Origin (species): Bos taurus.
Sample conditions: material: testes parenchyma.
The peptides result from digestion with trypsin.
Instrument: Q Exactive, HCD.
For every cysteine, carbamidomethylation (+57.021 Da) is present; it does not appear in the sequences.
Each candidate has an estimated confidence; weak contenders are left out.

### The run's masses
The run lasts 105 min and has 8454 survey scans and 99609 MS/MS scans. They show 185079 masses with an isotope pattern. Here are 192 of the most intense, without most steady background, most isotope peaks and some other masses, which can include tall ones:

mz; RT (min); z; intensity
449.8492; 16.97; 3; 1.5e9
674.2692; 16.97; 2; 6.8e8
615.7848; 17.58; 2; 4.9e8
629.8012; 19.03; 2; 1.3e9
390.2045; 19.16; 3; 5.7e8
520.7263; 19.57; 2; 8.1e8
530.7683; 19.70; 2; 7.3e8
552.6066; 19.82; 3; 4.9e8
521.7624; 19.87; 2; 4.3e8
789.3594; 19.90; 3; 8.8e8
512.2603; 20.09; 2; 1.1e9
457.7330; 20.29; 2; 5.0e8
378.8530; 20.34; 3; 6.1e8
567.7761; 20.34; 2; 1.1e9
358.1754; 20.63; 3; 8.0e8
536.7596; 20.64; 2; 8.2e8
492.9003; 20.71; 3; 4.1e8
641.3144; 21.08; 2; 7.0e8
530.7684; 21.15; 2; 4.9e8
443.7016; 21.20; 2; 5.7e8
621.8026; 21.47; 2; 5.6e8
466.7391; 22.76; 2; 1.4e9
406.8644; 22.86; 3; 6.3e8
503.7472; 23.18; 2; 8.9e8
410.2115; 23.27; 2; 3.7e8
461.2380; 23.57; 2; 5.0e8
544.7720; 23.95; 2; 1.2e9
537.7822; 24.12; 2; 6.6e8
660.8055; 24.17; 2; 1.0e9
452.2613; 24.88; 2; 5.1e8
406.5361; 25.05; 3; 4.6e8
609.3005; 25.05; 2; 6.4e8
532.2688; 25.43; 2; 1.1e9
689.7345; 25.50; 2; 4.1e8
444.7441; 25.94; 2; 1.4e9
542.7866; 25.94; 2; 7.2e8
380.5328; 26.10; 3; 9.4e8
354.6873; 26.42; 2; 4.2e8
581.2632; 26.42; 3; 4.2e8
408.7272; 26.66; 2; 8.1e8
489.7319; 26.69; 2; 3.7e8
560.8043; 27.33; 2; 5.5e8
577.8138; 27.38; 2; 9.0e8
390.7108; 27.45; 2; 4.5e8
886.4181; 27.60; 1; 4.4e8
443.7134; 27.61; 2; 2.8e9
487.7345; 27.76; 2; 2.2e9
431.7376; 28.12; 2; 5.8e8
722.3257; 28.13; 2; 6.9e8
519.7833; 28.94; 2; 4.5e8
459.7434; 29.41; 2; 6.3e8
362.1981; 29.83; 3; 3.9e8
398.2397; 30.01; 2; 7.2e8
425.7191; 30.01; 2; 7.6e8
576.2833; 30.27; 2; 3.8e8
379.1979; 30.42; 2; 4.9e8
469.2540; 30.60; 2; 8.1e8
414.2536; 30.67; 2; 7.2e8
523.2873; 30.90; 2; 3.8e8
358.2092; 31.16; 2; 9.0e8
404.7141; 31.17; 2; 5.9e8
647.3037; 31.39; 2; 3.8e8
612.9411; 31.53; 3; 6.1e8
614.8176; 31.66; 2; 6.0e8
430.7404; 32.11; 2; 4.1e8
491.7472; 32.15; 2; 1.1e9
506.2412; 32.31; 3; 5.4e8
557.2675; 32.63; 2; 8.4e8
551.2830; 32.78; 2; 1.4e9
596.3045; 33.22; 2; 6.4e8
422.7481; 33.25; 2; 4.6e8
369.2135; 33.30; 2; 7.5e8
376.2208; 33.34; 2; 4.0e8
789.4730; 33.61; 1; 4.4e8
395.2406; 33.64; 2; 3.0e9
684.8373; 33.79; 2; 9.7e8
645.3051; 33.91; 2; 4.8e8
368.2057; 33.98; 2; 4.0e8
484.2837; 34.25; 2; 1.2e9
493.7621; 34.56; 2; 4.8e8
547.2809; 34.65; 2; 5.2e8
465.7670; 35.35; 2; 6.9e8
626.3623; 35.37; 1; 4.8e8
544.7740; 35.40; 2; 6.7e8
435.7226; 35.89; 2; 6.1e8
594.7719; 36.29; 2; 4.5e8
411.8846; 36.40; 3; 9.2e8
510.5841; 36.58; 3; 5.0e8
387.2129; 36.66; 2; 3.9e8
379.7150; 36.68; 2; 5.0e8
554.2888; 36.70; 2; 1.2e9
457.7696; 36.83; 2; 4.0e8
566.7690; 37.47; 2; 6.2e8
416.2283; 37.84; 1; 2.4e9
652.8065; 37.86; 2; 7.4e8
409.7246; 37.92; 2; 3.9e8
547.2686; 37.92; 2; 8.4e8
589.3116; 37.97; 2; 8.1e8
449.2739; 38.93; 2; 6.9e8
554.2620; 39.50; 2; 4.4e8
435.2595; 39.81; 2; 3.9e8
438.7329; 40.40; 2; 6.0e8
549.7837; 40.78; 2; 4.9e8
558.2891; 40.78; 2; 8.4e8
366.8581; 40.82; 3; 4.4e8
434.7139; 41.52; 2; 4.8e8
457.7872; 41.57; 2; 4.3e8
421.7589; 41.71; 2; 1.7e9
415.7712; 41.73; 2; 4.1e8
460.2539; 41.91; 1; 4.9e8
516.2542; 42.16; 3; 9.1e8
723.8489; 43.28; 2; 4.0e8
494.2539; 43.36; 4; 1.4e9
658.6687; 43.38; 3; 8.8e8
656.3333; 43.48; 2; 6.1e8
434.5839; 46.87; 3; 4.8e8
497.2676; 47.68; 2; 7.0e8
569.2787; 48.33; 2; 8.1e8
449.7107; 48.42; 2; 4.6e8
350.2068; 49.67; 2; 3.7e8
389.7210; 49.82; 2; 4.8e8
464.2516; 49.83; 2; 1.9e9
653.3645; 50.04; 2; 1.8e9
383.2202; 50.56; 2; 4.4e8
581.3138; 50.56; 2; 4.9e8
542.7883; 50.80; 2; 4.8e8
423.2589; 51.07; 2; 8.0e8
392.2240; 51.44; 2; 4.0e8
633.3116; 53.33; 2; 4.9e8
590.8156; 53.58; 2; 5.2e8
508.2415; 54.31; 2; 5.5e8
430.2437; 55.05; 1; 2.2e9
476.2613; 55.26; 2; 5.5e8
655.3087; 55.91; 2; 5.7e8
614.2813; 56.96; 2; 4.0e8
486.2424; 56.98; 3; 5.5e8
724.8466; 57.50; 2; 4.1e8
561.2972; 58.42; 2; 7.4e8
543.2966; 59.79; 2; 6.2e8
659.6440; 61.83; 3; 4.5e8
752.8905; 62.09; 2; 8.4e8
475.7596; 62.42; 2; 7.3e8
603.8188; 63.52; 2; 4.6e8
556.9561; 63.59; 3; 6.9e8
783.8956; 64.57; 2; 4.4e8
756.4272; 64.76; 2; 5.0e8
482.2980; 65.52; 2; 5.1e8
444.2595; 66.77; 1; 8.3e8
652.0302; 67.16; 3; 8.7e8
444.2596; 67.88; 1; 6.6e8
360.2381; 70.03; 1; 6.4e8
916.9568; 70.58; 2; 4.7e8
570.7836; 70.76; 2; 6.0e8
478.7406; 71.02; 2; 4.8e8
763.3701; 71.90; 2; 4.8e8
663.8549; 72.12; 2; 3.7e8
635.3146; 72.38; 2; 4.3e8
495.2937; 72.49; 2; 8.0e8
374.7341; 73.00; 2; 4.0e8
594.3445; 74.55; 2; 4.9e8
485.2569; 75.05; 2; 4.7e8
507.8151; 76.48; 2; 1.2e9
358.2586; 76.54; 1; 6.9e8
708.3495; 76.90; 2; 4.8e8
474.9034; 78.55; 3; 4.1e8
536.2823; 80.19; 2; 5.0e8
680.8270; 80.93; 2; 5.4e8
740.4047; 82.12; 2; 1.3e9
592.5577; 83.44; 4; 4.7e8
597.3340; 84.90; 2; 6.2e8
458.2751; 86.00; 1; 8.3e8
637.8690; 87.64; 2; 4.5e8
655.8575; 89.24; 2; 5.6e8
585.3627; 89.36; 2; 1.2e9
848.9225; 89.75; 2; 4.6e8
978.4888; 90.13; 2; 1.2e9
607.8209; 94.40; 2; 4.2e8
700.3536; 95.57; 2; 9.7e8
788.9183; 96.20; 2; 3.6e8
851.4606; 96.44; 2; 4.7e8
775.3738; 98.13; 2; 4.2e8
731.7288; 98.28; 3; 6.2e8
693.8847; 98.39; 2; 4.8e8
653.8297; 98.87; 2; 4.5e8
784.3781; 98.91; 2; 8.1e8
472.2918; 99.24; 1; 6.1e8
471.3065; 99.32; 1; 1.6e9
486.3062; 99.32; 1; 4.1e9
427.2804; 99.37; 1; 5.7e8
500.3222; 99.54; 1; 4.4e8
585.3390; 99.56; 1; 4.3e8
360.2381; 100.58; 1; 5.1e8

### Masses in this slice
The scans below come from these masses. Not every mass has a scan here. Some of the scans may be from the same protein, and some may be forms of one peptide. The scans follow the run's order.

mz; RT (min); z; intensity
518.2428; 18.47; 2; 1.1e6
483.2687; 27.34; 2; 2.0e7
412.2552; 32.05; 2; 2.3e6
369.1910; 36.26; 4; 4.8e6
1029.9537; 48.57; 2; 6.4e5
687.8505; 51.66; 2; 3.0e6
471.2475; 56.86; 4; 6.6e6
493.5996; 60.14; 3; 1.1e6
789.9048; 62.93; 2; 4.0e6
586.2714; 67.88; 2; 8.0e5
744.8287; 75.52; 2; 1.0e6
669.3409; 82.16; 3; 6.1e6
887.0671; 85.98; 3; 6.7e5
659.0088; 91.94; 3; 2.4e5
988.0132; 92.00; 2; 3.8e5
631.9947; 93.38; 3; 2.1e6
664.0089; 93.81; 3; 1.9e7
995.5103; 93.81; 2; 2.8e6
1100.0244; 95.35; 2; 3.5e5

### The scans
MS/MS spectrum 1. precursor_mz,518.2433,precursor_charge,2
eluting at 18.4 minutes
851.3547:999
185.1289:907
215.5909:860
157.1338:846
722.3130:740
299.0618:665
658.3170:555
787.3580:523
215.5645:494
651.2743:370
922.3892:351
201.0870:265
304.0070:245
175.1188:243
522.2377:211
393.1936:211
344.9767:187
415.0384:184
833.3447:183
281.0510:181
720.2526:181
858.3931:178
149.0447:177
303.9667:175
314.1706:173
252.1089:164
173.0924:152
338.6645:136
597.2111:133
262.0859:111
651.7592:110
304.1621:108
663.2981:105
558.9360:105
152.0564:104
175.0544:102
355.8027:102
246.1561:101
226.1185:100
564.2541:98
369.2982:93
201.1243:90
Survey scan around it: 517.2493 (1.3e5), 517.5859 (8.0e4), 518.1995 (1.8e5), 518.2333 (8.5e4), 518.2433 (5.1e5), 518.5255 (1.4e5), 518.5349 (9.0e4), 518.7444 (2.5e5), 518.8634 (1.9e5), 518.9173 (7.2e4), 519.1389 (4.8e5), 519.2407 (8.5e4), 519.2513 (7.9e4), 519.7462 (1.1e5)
Peak labels: 175.1188 is y1 | 246.1561 is y2 | 393.1936 is y3 | 522.2377 is y4 | 651.2743 is y5 | 722.3130 is y6 | 851.3547 is y7 | 922.3892 is y8 | 185.1289 is b2 | 314.1706 is b3 | 658.3170 is y6-CH4SO | 787.3580 is y7-CH4SO | 833.3447 is y7-H2O | 858.3931 is y8-CH4SO | 157.1338 is a2 | 173.0924 is internal AE-CO | 201.0870 is internal AE
Likeliest peptide: LAEAEEM[Oxidation]AR
Posterior probability: 99%
Protein: Cell cycle and apoptosis regulator 2 (CCAR2, A0AAA9T525)

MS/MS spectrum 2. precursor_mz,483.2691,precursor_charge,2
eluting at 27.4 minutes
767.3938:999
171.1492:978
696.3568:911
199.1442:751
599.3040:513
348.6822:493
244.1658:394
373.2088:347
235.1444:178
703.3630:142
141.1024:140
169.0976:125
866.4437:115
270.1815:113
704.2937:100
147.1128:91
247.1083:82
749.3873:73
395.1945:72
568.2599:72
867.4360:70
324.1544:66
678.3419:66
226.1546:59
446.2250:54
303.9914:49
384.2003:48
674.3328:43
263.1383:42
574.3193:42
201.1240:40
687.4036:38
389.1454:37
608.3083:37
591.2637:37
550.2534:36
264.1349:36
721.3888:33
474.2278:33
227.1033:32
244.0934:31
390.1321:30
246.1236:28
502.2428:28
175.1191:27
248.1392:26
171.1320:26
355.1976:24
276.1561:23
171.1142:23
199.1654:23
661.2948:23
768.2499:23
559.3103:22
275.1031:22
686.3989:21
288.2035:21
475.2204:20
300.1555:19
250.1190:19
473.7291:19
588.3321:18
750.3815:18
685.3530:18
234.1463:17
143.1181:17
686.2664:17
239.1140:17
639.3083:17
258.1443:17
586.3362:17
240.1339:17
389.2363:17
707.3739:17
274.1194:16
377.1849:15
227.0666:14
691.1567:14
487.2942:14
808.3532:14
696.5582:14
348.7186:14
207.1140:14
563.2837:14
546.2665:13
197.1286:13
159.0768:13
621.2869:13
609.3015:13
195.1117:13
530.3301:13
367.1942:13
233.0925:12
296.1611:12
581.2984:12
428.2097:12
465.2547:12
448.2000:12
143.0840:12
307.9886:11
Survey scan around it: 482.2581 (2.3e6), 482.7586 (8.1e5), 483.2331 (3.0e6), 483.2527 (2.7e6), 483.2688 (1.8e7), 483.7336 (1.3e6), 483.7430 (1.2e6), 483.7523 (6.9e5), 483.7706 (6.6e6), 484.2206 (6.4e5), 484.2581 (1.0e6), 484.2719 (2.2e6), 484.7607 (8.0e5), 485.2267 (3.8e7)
Peak labels: 147.1128 is y1 | 276.1561 is y2 | 373.2088 is y3 | 599.3040 is y5 | 300.1555 is y5++ | 696.3568 is y6 | 348.6822 is y6++ | 767.3938 is y7 | 384.2003 is y7++ | 199.1442 is b2 | 270.1815 is b3 | 258.1443 is y2-H2O | 355.1976 is y3-H2O | 581.2984 is y5-H2O | 678.3419 is y6-H2O | 749.3873 is y7-H2O | 171.1492 is a2 | 141.1024 is internal AP-CO | 143.1181 is internal VA-CO | 169.0976 is internal AP | 171.1142 is internal VA | 195.1117 is internal PP | 227.1033 is internal PE | 324.1544 is internal PPE | 395.1945 is internal APPE | 550.2534 is internal PPEPE
Likeliest peptide: VVAPPEPEK
Posterior probability: 99%
Protein: Cell cycle and apoptosis regulator 2 (CCAR2, A0AAA9T525)

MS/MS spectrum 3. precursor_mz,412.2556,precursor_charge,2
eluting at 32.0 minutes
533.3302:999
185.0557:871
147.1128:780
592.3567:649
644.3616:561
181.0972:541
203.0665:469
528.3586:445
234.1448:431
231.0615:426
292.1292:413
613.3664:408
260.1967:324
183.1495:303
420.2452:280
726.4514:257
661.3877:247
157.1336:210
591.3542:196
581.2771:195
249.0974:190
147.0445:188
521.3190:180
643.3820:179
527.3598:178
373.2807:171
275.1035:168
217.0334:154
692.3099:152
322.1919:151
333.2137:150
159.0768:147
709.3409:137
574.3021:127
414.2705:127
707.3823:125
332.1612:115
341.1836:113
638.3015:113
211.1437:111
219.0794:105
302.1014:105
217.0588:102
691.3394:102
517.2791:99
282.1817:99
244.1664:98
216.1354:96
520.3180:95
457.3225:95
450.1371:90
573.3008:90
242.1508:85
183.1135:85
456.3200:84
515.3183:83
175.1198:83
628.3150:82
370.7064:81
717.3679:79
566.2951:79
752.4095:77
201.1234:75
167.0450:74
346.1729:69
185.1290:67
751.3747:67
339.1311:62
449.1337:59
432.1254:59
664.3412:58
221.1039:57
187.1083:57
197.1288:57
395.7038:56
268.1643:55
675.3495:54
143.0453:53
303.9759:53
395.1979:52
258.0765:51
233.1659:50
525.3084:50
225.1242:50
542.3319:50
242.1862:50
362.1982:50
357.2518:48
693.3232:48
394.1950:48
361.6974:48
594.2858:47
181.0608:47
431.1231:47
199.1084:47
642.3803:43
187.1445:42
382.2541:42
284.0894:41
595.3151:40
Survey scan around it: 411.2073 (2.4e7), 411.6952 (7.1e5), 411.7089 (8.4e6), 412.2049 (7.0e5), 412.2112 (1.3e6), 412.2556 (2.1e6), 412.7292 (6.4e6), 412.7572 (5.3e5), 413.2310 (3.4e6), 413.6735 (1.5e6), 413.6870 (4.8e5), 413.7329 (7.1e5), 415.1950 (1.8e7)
Peak labels: 147.1128 is y1 | 260.1967 is y2 | 357.2518 is y3 | 414.2705 is y4 | 542.3319 is y5 | 613.3664 is y6 | 726.4514 is y7 | 211.1437 is b2 | 282.1817 is b3 | 242.1862 is y2-H2O | 525.3084 is y5-NH3 | 183.1495 is a2
Likeliest peptide: PLAQGPLK
Posterior probability: 99%
Protein: 5'-nucleotidase, cytosolic IA (NT5C1A, E1BF39)

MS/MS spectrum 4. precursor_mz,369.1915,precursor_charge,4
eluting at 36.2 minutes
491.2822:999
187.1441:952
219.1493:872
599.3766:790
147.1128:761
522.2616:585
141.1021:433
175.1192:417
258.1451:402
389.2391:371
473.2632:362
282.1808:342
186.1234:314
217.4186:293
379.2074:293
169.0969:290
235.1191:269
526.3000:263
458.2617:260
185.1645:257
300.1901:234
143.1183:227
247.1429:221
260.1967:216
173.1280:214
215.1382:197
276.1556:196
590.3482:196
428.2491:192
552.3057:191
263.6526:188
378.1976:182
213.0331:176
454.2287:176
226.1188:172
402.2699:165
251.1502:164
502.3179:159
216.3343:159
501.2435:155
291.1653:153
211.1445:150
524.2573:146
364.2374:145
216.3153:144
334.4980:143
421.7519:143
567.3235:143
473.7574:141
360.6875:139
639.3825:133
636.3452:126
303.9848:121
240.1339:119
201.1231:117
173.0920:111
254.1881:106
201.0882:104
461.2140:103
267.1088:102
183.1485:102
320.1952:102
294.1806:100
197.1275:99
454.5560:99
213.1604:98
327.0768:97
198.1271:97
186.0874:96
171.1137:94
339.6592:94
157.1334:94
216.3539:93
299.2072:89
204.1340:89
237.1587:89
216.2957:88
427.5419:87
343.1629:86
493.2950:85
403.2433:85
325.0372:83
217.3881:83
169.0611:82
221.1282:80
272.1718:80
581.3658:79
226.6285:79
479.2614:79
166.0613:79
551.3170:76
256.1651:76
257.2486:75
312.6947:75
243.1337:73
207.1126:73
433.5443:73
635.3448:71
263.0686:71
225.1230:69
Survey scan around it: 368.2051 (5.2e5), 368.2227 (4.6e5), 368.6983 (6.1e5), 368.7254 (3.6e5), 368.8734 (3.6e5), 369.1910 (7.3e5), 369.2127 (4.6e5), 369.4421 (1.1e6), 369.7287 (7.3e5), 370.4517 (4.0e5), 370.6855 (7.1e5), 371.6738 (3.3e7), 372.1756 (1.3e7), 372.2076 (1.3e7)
Peak labels: 147.1128 is y1 | 260.1967 is y2 | 204.1340 is y3++ | 378.1976 is y6++ | 213.1604 is b2 | 428.2491 is b4 | 185.1645 is a2 | 299.2072 is a3
Likeliest peptide: LVNTSGFNM[Oxidation]SFLK
Posterior probability: 60%
Other contenders: none of these (confidence 40%)
Protein: Voltage-dependent R-type calcium channel subunit alpha (CACNA1E, F1MP22), if the peptide is right

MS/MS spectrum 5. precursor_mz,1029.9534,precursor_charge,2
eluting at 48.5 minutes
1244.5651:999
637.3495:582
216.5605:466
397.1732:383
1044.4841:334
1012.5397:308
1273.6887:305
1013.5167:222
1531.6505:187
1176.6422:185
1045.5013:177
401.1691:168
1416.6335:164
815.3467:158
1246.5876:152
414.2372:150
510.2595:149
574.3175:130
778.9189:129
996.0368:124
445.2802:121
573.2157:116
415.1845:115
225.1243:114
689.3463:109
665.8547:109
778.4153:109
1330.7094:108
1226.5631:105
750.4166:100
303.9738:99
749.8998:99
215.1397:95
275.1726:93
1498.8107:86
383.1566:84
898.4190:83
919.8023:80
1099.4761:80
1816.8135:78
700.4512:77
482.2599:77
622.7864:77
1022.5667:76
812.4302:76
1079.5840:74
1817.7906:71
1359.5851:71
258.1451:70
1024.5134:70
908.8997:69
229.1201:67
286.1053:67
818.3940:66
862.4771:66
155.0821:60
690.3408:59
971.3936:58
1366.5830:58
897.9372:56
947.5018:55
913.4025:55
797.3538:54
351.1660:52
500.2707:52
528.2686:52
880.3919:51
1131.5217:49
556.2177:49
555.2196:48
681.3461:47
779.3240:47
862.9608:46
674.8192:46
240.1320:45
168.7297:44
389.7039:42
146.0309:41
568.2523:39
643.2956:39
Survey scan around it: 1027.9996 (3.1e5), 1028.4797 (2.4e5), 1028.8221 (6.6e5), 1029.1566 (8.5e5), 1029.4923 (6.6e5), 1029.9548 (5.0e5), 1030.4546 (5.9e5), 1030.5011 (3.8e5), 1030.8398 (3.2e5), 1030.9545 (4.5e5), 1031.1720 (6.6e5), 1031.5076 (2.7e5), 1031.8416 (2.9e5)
Peak labels: 275.1726 is y2 | 445.2802 is y4 | 574.3175 is y5 | 689.3463 is y6 | 818.3940 is y7 | 1044.4841 is y9 | 1131.5217 is y10 | 1244.5651 is y11 | 622.7864 is y11++ | 1359.5851 is y12 | 1416.6335 is y13 | 1531.6505 is y14 | 880.3919 is y16++ | 908.8997 is y17++ | 415.1845 is b4 | 528.2686 is b5 | 643.2956 is b6 | 815.3467 is b8 | 258.1451 is y2-NH3 | 1226.5631 is y11-H2O | 225.1243 is b2-H2O | 397.1732 is b4-H2O | 510.2595 is b5-H2O | 215.1397 is a2 | 500.2707 is a5 | 286.1053 is internal GDP[Oxidation] | 401.1691 is internal GDLD
Likeliest peptide: ELGDLDGDP[Oxidation]SPEEDEGIQK
Posterior probability: 90%
Protein: Protein canopy homolog 3 (CNPY3, Q0P5N1)

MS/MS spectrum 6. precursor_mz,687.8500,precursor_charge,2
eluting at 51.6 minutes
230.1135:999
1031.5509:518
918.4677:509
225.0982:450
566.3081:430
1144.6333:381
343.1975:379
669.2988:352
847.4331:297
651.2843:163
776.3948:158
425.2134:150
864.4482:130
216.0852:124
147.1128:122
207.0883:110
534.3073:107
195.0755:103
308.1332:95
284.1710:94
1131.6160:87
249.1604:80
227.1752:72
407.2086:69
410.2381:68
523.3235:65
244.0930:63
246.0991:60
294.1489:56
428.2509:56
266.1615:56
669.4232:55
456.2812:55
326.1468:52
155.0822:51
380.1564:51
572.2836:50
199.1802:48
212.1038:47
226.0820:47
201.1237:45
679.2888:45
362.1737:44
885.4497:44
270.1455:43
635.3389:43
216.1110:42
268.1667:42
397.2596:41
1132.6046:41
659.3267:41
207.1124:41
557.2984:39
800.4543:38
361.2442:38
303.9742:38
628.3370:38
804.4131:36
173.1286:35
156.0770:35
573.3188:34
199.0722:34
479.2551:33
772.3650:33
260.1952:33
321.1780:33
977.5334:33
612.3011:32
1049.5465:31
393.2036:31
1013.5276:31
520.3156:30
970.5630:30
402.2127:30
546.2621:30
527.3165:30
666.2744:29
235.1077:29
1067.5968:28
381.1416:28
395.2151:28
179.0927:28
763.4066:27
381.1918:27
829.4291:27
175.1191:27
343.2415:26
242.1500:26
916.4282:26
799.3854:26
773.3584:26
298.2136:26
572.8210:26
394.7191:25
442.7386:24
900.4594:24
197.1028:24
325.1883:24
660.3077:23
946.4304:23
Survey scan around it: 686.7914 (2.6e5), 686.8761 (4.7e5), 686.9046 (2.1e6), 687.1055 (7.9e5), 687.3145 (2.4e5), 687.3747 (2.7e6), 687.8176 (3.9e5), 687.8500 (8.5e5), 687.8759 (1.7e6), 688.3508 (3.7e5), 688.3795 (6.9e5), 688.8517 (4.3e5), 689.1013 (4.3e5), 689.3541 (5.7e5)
Peak labels: 147.1128 is y1 | 294.1489 is y2 | 520.3156 is y4 | 635.3389 is y5 | 763.4066 is y6 | 864.4482 is y7 | 977.5334 is y8 | 1131.6160 is y10 | 566.3081 is y10++ | 244.0930 is b2 | 612.3011 is b6 | 800.4543 is y7-CH4SO | 847.4331 is y7-NH3 | 970.5630 is y9-CH4SO | 534.3073 is y10-CH4SO++ | 557.2984 is y10-H2O++ | 226.0820 is b2-H2O | 380.1564 is b4-H2O | 381.1416 is b4-NH3
Likeliest peptide: ENPGLTQDIIM[Oxidation]K
Posterior probability: 99%
Protein: Programmed cell death protein 10 (PDCD10, Q0VCQ6)
Apparently also in the isolation window: TQILAASYELHK/2 at m/z 687.37, with 230.1135 is b2 | 284.1710 is y2 | 343.1975 is b3 | 456.2812 is b4 | 527.3165 is b5 | 776.3948 is y6 | 918.4677 is y8 | 1031.5509 is y9 | 1144.6333 is y10

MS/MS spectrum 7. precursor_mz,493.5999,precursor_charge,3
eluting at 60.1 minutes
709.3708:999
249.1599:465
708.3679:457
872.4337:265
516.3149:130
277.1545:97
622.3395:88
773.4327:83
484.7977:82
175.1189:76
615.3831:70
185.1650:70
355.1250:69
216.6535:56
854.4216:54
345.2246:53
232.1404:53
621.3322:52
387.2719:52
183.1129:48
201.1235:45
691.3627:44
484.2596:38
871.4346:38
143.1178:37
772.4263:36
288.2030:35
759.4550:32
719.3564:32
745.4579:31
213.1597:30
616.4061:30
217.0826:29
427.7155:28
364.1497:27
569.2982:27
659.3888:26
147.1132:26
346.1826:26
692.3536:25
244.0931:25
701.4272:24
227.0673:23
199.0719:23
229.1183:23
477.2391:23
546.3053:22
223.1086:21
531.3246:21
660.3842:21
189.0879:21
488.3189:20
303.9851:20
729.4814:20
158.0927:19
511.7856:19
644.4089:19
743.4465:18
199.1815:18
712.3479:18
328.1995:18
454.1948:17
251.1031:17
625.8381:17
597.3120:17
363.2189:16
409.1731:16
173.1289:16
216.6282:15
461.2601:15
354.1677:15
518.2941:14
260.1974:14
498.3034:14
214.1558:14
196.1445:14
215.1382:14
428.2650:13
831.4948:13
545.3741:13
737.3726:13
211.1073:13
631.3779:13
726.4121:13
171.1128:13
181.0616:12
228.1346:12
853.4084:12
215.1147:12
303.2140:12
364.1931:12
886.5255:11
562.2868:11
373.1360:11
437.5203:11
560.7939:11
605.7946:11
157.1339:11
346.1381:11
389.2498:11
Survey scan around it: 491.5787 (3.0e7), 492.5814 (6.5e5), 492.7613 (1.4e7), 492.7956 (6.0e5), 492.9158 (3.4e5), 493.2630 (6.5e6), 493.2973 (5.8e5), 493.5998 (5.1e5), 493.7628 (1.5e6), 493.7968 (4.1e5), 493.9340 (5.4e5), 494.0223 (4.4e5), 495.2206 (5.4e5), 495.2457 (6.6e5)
Peak labels: 147.1132 is y1 | 303.2140 is y2 | 531.3246 is y4 | 644.4089 is y5 | 701.4272 is y6 | 461.2601 is y8++ | 511.7856 is y9++ | 569.2982 is y10++ | 625.8381 is y11++ | 229.1183 is b2 | 211.1073 is b2-H2O | 201.1235 is a2
Likeliest peptide: EVIDTGYGILDRK
Posterior probability: 90%
Protein: Protein canopy homolog 3 (CNPY3, Q0P5N1)

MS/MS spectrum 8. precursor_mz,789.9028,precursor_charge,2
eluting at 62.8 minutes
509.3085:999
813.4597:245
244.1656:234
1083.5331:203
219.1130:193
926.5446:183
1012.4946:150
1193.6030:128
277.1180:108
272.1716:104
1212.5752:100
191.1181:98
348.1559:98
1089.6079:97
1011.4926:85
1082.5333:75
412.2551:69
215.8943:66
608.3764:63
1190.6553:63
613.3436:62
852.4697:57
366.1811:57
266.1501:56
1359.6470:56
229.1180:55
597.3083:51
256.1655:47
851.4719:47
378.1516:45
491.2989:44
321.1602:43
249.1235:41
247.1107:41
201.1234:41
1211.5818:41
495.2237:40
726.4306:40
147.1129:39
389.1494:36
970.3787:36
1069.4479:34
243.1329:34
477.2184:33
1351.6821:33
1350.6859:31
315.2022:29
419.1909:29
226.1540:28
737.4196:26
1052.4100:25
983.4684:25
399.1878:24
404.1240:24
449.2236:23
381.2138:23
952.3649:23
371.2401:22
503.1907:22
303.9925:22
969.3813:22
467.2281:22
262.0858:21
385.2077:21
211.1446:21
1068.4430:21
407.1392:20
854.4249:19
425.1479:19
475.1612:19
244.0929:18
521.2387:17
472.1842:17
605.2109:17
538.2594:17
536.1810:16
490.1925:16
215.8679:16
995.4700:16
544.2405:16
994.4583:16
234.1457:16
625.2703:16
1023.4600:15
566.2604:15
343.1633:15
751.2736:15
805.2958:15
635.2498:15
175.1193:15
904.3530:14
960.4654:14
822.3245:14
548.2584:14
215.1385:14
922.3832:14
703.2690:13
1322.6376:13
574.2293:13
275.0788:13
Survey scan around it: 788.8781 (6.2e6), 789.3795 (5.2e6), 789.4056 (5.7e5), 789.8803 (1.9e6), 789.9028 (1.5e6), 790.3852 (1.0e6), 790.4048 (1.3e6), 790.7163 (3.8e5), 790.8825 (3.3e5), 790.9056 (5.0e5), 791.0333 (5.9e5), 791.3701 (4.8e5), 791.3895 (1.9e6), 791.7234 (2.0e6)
Peak labels: 175.1193 is y1 | 272.1716 is y2 | 371.2401 is y3 | 613.3436 is y5 | 726.4306 is y6 | 813.4597 is y7 | 926.5446 is y8 | 1089.6079 is y9 | 1190.6553 is y10 | 1350.6859 is y11 | 229.1180 is b2 | 389.1494 is b3 | 490.1925 is b4 | 472.1842 is b4-H2O | 635.2498 is b5-H2O | 201.1234 is a2 | 1351.6821 is y11 iso1
Likeliest peptide: VECTYISINQVPR
Posterior probability: 99%
Protein: Secernin-1 (SCRN1, P83939)

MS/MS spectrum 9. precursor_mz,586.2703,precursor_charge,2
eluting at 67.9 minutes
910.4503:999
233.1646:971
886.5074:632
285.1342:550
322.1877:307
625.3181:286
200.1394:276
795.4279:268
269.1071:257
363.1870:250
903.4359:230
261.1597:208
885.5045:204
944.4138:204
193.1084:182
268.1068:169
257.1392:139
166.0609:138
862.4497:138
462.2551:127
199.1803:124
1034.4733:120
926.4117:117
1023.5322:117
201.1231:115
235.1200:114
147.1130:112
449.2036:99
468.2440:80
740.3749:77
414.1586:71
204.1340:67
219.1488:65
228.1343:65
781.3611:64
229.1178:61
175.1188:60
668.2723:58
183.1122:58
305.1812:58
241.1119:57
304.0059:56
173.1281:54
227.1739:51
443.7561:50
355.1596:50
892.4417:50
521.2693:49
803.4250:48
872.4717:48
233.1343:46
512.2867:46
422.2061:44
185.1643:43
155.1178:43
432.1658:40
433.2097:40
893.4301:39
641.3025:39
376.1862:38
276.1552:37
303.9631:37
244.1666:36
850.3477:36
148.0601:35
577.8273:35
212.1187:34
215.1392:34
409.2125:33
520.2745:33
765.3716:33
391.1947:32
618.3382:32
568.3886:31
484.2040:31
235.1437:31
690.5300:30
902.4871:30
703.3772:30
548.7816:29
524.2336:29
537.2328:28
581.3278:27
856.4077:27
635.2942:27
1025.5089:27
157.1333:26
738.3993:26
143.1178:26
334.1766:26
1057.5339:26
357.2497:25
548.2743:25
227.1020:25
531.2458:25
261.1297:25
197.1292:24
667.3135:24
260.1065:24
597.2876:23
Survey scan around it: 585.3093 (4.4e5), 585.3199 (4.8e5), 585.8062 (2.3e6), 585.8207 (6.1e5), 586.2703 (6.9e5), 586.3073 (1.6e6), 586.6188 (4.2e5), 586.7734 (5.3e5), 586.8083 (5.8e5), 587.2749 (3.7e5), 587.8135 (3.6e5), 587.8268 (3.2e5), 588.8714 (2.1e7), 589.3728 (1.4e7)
Peak labels: 175.1188 is y1 | 322.1877 is y2 | 641.3025 is y5 | 740.3749 is y6 | 903.4359 is y7 | 1034.4733 is y8 | 269.1071 is b2 | 432.1658 is b3 | 531.2458 is b4 | 850.3477 is b7 | 414.1586 is b3-H2O | 241.1119 is a2
Likeliest peptide: HMYVFGDFR
Posterior probability: 90%
Protein: Endoplasmic reticulum resident protein 44 (ERP44, Q3T0L2)

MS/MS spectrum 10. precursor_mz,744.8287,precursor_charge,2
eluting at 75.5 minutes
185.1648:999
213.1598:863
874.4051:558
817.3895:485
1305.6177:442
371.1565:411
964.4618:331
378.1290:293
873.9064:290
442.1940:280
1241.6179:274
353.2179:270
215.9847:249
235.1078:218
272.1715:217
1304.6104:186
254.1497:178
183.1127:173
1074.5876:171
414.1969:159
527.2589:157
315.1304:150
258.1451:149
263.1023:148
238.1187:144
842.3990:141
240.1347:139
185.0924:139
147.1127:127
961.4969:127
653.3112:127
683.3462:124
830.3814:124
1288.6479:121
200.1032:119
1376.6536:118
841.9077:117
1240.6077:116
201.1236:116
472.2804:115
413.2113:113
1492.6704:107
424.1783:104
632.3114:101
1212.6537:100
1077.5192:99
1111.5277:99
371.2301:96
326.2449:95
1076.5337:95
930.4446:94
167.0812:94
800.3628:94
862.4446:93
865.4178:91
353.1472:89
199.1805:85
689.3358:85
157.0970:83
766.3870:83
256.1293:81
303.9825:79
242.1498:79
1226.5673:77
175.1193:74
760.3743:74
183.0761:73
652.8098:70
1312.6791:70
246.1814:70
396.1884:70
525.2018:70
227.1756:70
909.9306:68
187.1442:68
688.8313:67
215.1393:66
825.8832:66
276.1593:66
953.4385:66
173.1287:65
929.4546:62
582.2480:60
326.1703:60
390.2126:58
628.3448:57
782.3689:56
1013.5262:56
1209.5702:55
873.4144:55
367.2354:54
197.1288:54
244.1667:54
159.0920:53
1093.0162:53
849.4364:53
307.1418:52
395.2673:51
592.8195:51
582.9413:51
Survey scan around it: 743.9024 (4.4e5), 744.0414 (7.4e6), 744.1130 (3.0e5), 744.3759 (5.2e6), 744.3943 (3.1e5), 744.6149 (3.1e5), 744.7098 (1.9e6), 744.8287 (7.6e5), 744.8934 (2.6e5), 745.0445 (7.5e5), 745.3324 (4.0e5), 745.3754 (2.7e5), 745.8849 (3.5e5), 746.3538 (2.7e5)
Peak labels: 175.1193 is y1 | 390.2126 is y3 | 632.3114 is y5 | 760.3743 is y6 | 817.3895 is y7 | 964.4618 is y8 | 1111.5277 is y9 | 1226.5673 is y10 | 263.1023 is b2 | 378.1290 is b3 | 525.2018 is b4 | 800.3628 is y7-NH3 | 235.1078 is a2
Likeliest peptide: DFDFFGQNQNTR
Posterior probability: 99%
Protein: DnaJ homolog subfamily B member 9 (DNAJB9, G3MZ88)

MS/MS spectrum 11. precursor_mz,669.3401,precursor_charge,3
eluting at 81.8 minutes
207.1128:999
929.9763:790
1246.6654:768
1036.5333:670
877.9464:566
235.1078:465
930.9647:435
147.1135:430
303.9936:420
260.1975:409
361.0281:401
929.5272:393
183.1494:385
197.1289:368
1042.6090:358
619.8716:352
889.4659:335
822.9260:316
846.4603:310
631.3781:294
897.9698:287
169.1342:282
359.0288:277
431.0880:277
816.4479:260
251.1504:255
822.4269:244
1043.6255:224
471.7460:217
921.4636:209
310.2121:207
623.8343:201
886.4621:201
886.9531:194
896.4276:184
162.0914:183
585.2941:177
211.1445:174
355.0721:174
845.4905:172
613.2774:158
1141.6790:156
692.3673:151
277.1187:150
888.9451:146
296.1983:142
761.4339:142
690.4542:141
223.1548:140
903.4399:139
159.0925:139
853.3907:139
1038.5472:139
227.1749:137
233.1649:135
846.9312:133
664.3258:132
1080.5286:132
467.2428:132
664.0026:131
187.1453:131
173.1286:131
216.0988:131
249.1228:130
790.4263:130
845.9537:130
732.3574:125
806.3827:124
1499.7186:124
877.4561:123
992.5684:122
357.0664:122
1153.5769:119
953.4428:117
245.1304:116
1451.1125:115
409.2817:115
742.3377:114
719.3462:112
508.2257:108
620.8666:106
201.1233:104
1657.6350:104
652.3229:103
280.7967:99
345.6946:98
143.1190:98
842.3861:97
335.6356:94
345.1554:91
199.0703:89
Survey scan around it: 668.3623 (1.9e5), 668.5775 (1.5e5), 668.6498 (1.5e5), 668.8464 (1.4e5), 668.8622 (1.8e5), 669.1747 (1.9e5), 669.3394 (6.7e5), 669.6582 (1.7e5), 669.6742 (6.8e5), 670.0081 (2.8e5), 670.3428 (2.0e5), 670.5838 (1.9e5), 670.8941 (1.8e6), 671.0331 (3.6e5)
Peak labels: 147.1135 is y1 | 260.1975 is y2 | 631.3781 is y6 | 889.4659 is y8 | 1036.5333 is y9 | 1246.6654 is y11 | 623.8343 is y11++ | 692.3673 is y12++ | 822.4269 is y14++ | 886.4621 is y15++ | 929.9763 is y16++ | 235.1078 is b2 | 790.4263 is y14-CH4SO++ | 877.4561 is y15-H2O++ | 877.9464 is y15-NH3++ | 897.9698 is y16-CH4SO++ | 345.1554 is b3-H2O | 742.3377 is b6-H2O | 207.1128 is a2 | 822.9260 is y14++ iso1
Likeliest peptide: FSQM[Oxidation]LHPIFEEASNVIK
Posterior probability: 99%
Protein: Endoplasmic reticulum resident protein 44 (ERP44, Q3T0L2)
Apparently also in the isolation window: VPVLLEEQGIIK/2 at m/z 669.41, with 197.1289 is b2 | 296.1983 is b3 | 409.2817 is b4 | 816.4479 is y7 | 929.5272 is y8 | 1042.6090 is y9 | 1141.6790 is y10

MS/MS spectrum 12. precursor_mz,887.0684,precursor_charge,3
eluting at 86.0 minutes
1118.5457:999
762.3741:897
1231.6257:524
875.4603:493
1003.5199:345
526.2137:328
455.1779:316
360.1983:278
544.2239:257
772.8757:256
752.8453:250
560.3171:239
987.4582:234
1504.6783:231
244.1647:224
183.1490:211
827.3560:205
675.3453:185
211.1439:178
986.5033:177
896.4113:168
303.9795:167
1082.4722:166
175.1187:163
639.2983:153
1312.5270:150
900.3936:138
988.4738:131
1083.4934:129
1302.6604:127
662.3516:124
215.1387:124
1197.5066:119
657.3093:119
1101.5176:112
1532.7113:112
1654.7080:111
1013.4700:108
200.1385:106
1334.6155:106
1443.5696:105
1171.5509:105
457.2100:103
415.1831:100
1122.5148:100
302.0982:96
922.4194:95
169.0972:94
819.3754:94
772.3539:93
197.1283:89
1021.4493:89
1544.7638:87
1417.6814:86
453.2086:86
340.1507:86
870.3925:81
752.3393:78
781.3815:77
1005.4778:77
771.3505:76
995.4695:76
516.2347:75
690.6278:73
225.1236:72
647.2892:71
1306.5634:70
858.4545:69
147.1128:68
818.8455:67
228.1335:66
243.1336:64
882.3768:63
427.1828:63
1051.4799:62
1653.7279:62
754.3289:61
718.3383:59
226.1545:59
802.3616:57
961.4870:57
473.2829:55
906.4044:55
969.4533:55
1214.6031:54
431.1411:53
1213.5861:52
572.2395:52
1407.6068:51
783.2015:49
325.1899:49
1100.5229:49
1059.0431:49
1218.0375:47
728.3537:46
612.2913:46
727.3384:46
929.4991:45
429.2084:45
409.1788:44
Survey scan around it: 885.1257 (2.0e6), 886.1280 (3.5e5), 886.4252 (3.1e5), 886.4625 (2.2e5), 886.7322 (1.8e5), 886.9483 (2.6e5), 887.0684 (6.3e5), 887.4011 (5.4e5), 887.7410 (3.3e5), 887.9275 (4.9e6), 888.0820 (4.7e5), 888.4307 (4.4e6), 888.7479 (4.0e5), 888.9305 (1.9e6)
Peak labels: 175.1187 is y1 | 453.2086 is y3 | 781.3815 is y6 | 896.4113 is y7 | 1082.4722 is y9 | 1197.5066 is y10 | 1312.5270 is y11 | 1443.5696 is y12 | 827.3560 is y14++ | 647.2892 is b5 | 718.3383 is b6 | 819.3754 is b7 | 906.4044 is b8 | 1005.4778 is b9 | 818.8455 is y14-NH3++ | 987.4582 is b9-H2O
Likeliest peptide: SQHFFATSVPLMDDGEDNTLYDR with an M+1 precursor
Posterior probability: 90%
Protein: Syntaxin-16 (STX16, A0AAA9TZC1)

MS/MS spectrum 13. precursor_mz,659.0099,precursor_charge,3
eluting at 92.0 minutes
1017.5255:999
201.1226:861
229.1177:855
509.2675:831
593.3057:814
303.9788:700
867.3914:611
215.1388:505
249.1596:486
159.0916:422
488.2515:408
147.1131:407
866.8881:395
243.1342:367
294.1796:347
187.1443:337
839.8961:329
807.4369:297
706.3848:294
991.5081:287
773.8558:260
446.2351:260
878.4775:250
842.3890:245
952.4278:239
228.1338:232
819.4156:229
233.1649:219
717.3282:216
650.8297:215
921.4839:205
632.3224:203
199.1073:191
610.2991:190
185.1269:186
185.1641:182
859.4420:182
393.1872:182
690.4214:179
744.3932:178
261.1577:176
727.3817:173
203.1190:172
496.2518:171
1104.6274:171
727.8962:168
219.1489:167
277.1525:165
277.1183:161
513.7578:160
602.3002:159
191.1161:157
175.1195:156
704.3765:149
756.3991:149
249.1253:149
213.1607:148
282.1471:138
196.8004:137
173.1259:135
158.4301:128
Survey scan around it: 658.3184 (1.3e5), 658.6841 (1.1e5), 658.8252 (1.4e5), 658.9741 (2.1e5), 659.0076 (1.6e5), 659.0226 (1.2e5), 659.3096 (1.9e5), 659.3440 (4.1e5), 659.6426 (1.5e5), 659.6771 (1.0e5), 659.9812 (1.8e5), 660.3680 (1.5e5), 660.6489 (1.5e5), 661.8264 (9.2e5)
Peak labels: 175.1195 is y1 | 446.2351 is y4 | 593.3057 is y5 | 706.3848 is y6 | 807.4369 is y7 | 878.4775 is y8 | 228.1338 is b2 | 842.3890 is b8
Likeliest peptide: VQEAIDEGIAAATIFSPSR
Posterior probability: 90%
Protein: 5'-nucleotidase, cytosolic IA (NT5C1A, E1BF39)

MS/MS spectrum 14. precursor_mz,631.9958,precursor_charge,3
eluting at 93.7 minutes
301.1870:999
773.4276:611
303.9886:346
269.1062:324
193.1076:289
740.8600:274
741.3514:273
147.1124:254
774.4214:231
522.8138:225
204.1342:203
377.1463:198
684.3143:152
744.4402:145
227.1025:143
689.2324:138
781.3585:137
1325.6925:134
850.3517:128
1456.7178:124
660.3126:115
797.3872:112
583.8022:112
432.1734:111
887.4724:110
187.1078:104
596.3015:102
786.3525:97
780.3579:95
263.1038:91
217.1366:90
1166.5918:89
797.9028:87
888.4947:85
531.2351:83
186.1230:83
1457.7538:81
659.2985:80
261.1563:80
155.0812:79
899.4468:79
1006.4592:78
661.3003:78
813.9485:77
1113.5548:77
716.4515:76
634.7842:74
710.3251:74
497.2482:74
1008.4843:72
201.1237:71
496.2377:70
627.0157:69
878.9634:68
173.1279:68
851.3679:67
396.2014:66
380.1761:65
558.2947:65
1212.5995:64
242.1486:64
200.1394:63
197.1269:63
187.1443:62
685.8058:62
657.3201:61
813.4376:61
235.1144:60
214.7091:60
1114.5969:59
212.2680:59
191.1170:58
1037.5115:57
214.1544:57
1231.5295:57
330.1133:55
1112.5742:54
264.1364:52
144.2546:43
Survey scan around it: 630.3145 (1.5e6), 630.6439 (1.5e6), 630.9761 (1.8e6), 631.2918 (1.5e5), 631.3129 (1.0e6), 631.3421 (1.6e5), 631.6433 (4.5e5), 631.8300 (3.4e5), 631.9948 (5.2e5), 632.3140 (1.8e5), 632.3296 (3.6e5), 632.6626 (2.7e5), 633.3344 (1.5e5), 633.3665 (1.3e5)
Relative to scan 9, this peptide measures about 722.44 Da heavier. Shared peaks include that scan's b2, b3, b4 and b7.
Peak labels: 147.1124 is y1 | 204.1342 is y2 | 301.1870 is y3 | 522.8138 is y9++ | 813.4376 is y14++ | 878.9634 is y15++ | 269.1062 is b2 | 432.1734 is b3 | 531.2351 is b4 | 850.3517 is b7 | 634.7842 is b10++ | 684.3143 is b11++ | 740.8600 is b12++ | 797.3872 is b13++ | 186.1230 is y2-H2O | 187.1078 is y2-NH3
Likeliest peptide: HMYVFGDFRDVLIPGK
Posterior probability: 99%
Protein: Endoplasmic reticulum resident protein 44 (ERP44, Q3T0L2)

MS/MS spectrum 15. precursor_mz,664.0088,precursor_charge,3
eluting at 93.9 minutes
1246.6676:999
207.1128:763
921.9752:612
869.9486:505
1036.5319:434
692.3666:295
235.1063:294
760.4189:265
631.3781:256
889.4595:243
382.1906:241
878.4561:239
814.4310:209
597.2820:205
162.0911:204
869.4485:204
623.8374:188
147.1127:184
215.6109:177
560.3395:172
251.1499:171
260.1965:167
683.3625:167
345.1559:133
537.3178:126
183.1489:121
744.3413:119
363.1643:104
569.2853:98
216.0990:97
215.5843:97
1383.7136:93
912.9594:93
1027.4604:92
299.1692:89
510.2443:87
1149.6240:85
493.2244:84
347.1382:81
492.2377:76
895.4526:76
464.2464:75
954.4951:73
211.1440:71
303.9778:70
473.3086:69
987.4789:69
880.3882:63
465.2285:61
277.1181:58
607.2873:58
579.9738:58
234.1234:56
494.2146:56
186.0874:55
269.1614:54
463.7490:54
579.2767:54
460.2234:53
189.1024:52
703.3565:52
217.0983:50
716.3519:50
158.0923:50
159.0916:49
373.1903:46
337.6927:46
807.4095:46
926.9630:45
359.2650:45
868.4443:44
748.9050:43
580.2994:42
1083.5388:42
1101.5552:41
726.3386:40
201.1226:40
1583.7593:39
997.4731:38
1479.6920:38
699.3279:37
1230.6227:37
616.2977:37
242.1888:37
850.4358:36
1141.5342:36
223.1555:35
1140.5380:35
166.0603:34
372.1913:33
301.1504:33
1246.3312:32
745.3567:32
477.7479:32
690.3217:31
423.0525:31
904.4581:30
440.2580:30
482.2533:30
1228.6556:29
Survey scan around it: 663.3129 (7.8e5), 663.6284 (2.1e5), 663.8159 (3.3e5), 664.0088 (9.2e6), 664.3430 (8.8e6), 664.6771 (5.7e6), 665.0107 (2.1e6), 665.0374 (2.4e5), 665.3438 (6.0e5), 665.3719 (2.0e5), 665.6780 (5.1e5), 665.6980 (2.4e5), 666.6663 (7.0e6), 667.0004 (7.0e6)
Relative to scan 11, this peptide measures about 15.99 Da lighter. Shared peaks include that scan's y1, y2, y6, y8, y9, y11, y11++ and y12++. Moved by the same mass, divided by the ion's charge: scan 11's y14++ to 814.4310, y15++ to 878.4561, y16++ to 921.9752.
Peak labels: 147.1127 is y1 | 260.1965 is y2 | 359.2650 is y3 | 473.3086 is y4 | 560.3395 is y5 | 631.3781 is y6 | 760.4189 is y7 | 889.4595 is y8 | 1036.5319 is y9 | 1149.6240 is y10 | 1246.6676 is y11 | 623.8374 is y11++ | 1383.7136 is y12 | 692.3666 is y12++ | 748.9050 is y13++ | 814.4310 is y14++ | 878.4561 is y15++ | 921.9752 is y16++ | 235.1063 is b2 | 363.1643 is b3 | 607.2873 is b5 | 744.3413 is b6 | 954.4951 is b8 | 477.7479 is b8++ | 1101.5552 is b9 | 1228.6556 is y11-H2O | 683.3625 is y12-H2O++ | 869.4485 is y15-H2O++ | 869.9486 is y15-NH3++ | 912.9594 is y16-H2O++ | 217.0983 is b2-H2O | 345.1559 is b3-H2O | 726.3386 is b6-H2O | 1083.5388 is b9-H2O | 207.1128 is a2 | 716.3519 is a6 | 183.1489 is internal PI-CO | 211.1440 is internal PI | 216.0990 is internal SQ | 223.1555 is internal LH-CO | 251.1499 is internal LH | 277.1181 is internal FE | 301.1504 is internal SNV | 347.1382 is internal SQM | 373.1903 is internal QML | 382.1906 is internal MLH | 460.2234 is internal SQML | 616.2977 is internal PIFEE
Likeliest peptide: FSQMLHPIFEEASNVIK
Posterior probability: 99%
Protein: Endoplasmic reticulum resident protein 44 (ERP44, Q3T0L2)

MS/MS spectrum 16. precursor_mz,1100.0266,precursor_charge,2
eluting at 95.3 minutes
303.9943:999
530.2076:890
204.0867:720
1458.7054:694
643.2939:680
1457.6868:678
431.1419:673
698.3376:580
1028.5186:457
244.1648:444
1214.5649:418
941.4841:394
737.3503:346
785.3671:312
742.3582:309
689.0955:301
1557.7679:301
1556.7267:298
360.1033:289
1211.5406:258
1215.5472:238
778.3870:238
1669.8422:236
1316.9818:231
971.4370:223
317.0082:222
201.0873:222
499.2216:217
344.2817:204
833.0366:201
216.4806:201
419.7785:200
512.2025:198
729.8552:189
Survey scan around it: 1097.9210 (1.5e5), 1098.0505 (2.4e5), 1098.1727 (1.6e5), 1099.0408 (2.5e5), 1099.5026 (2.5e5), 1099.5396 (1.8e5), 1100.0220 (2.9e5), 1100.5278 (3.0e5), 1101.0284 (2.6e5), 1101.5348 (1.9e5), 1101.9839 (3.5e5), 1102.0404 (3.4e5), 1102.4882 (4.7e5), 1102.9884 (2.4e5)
Peak labels: 244.1648 is y2 | 941.4841 is y9 | 1028.5186 is y10 | 1457.6868 is y14 | 1669.8422 is y16 | 360.1033 is b3 | 431.1419 is b4 | 530.2076 is b5 | 643.2939 is b6 | 742.3582 is b7 | 512.2025 is b5-H2O | 201.0873 is internal EA
Likeliest peptide: DDEAVLVGGEWSPSLDGLDPK
Posterior probability: 90%
Protein: Cell cycle and apoptosis regulator 2 (CCAR2, A0AAA9T525)

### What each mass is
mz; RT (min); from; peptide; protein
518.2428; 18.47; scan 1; LAEAEEM[Oxidation]AR; CCAR2
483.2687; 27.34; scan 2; VVAPPEPEK; CCAR2
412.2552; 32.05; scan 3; PLAQGPLK; NT5C1A
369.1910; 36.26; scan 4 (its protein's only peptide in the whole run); LVNTSGFNM[Oxidation]SFLK (uncertain); CACNA1E, if the peptide is right (rests on one peptide)
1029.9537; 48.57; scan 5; ELGDLDGDP[Oxidation]SPEEDEGIQK; CNPY3
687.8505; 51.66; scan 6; ENPGLTQDIIM[Oxidation]K; PDCD10
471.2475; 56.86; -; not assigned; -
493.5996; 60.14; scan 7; EVIDTGYGILDRK; CNPY3
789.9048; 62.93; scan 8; VECTYISINQVPR; SCRN1
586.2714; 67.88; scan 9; HMYVFGDFR; ERP44
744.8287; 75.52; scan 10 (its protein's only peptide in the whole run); DFDFFGQNQNTR; DNAJB9 (rests on one peptide)
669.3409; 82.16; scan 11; FSQM[Oxidation]LHPIFEEASNVIK; ERP44
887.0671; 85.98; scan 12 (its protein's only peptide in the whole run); SQHFFATSVPLMDDGEDNTLYDR with an M+1 precursor; STX16 (rests on one peptide)
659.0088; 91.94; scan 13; VQEAIDEGIAAATIFSPSR; NT5C1A
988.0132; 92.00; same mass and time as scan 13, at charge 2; VQEAIDEGIAAATIFSPSR; NT5C1A
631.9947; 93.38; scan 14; HMYVFGDFRDVLIPGK; ERP44
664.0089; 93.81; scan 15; FSQMLHPIFEEASNVIK; ERP44
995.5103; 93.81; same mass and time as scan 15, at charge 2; FSQMLHPIFEEASNVIK; ERP44
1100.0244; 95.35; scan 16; DDEAVLVGGEWSPSLDGLDPK; CCAR2

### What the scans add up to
- Scans 1, 2 and 16: 3 peptides of Cell cycle and apoptosis regulator 2 (CCAR2, A0AAA9T525). These scans cover residues 354-374, 566-574 and 891-899 of its 946 residues.
- Scans 3 and 13: 2 peptides of 5'-nucleotidase, cytosolic IA (NT5C1A, E1BF39). These scans cover residues 176-194 and 241-248 of its 365 residues.
- Scans 5 and 7: 2 peptides of Protein canopy homolog 3 (CNPY3, Q0P5N1). These scans cover residues 77-89 and 252-270 of its 282 residues.
- Scans 9, 11, 14 and 15: 3 peptides of Endoplasmic reticulum resident protein 44 (ERP44, Q3T0L2). These scans cover residues 60-76 and 328-343 of its 406 residues.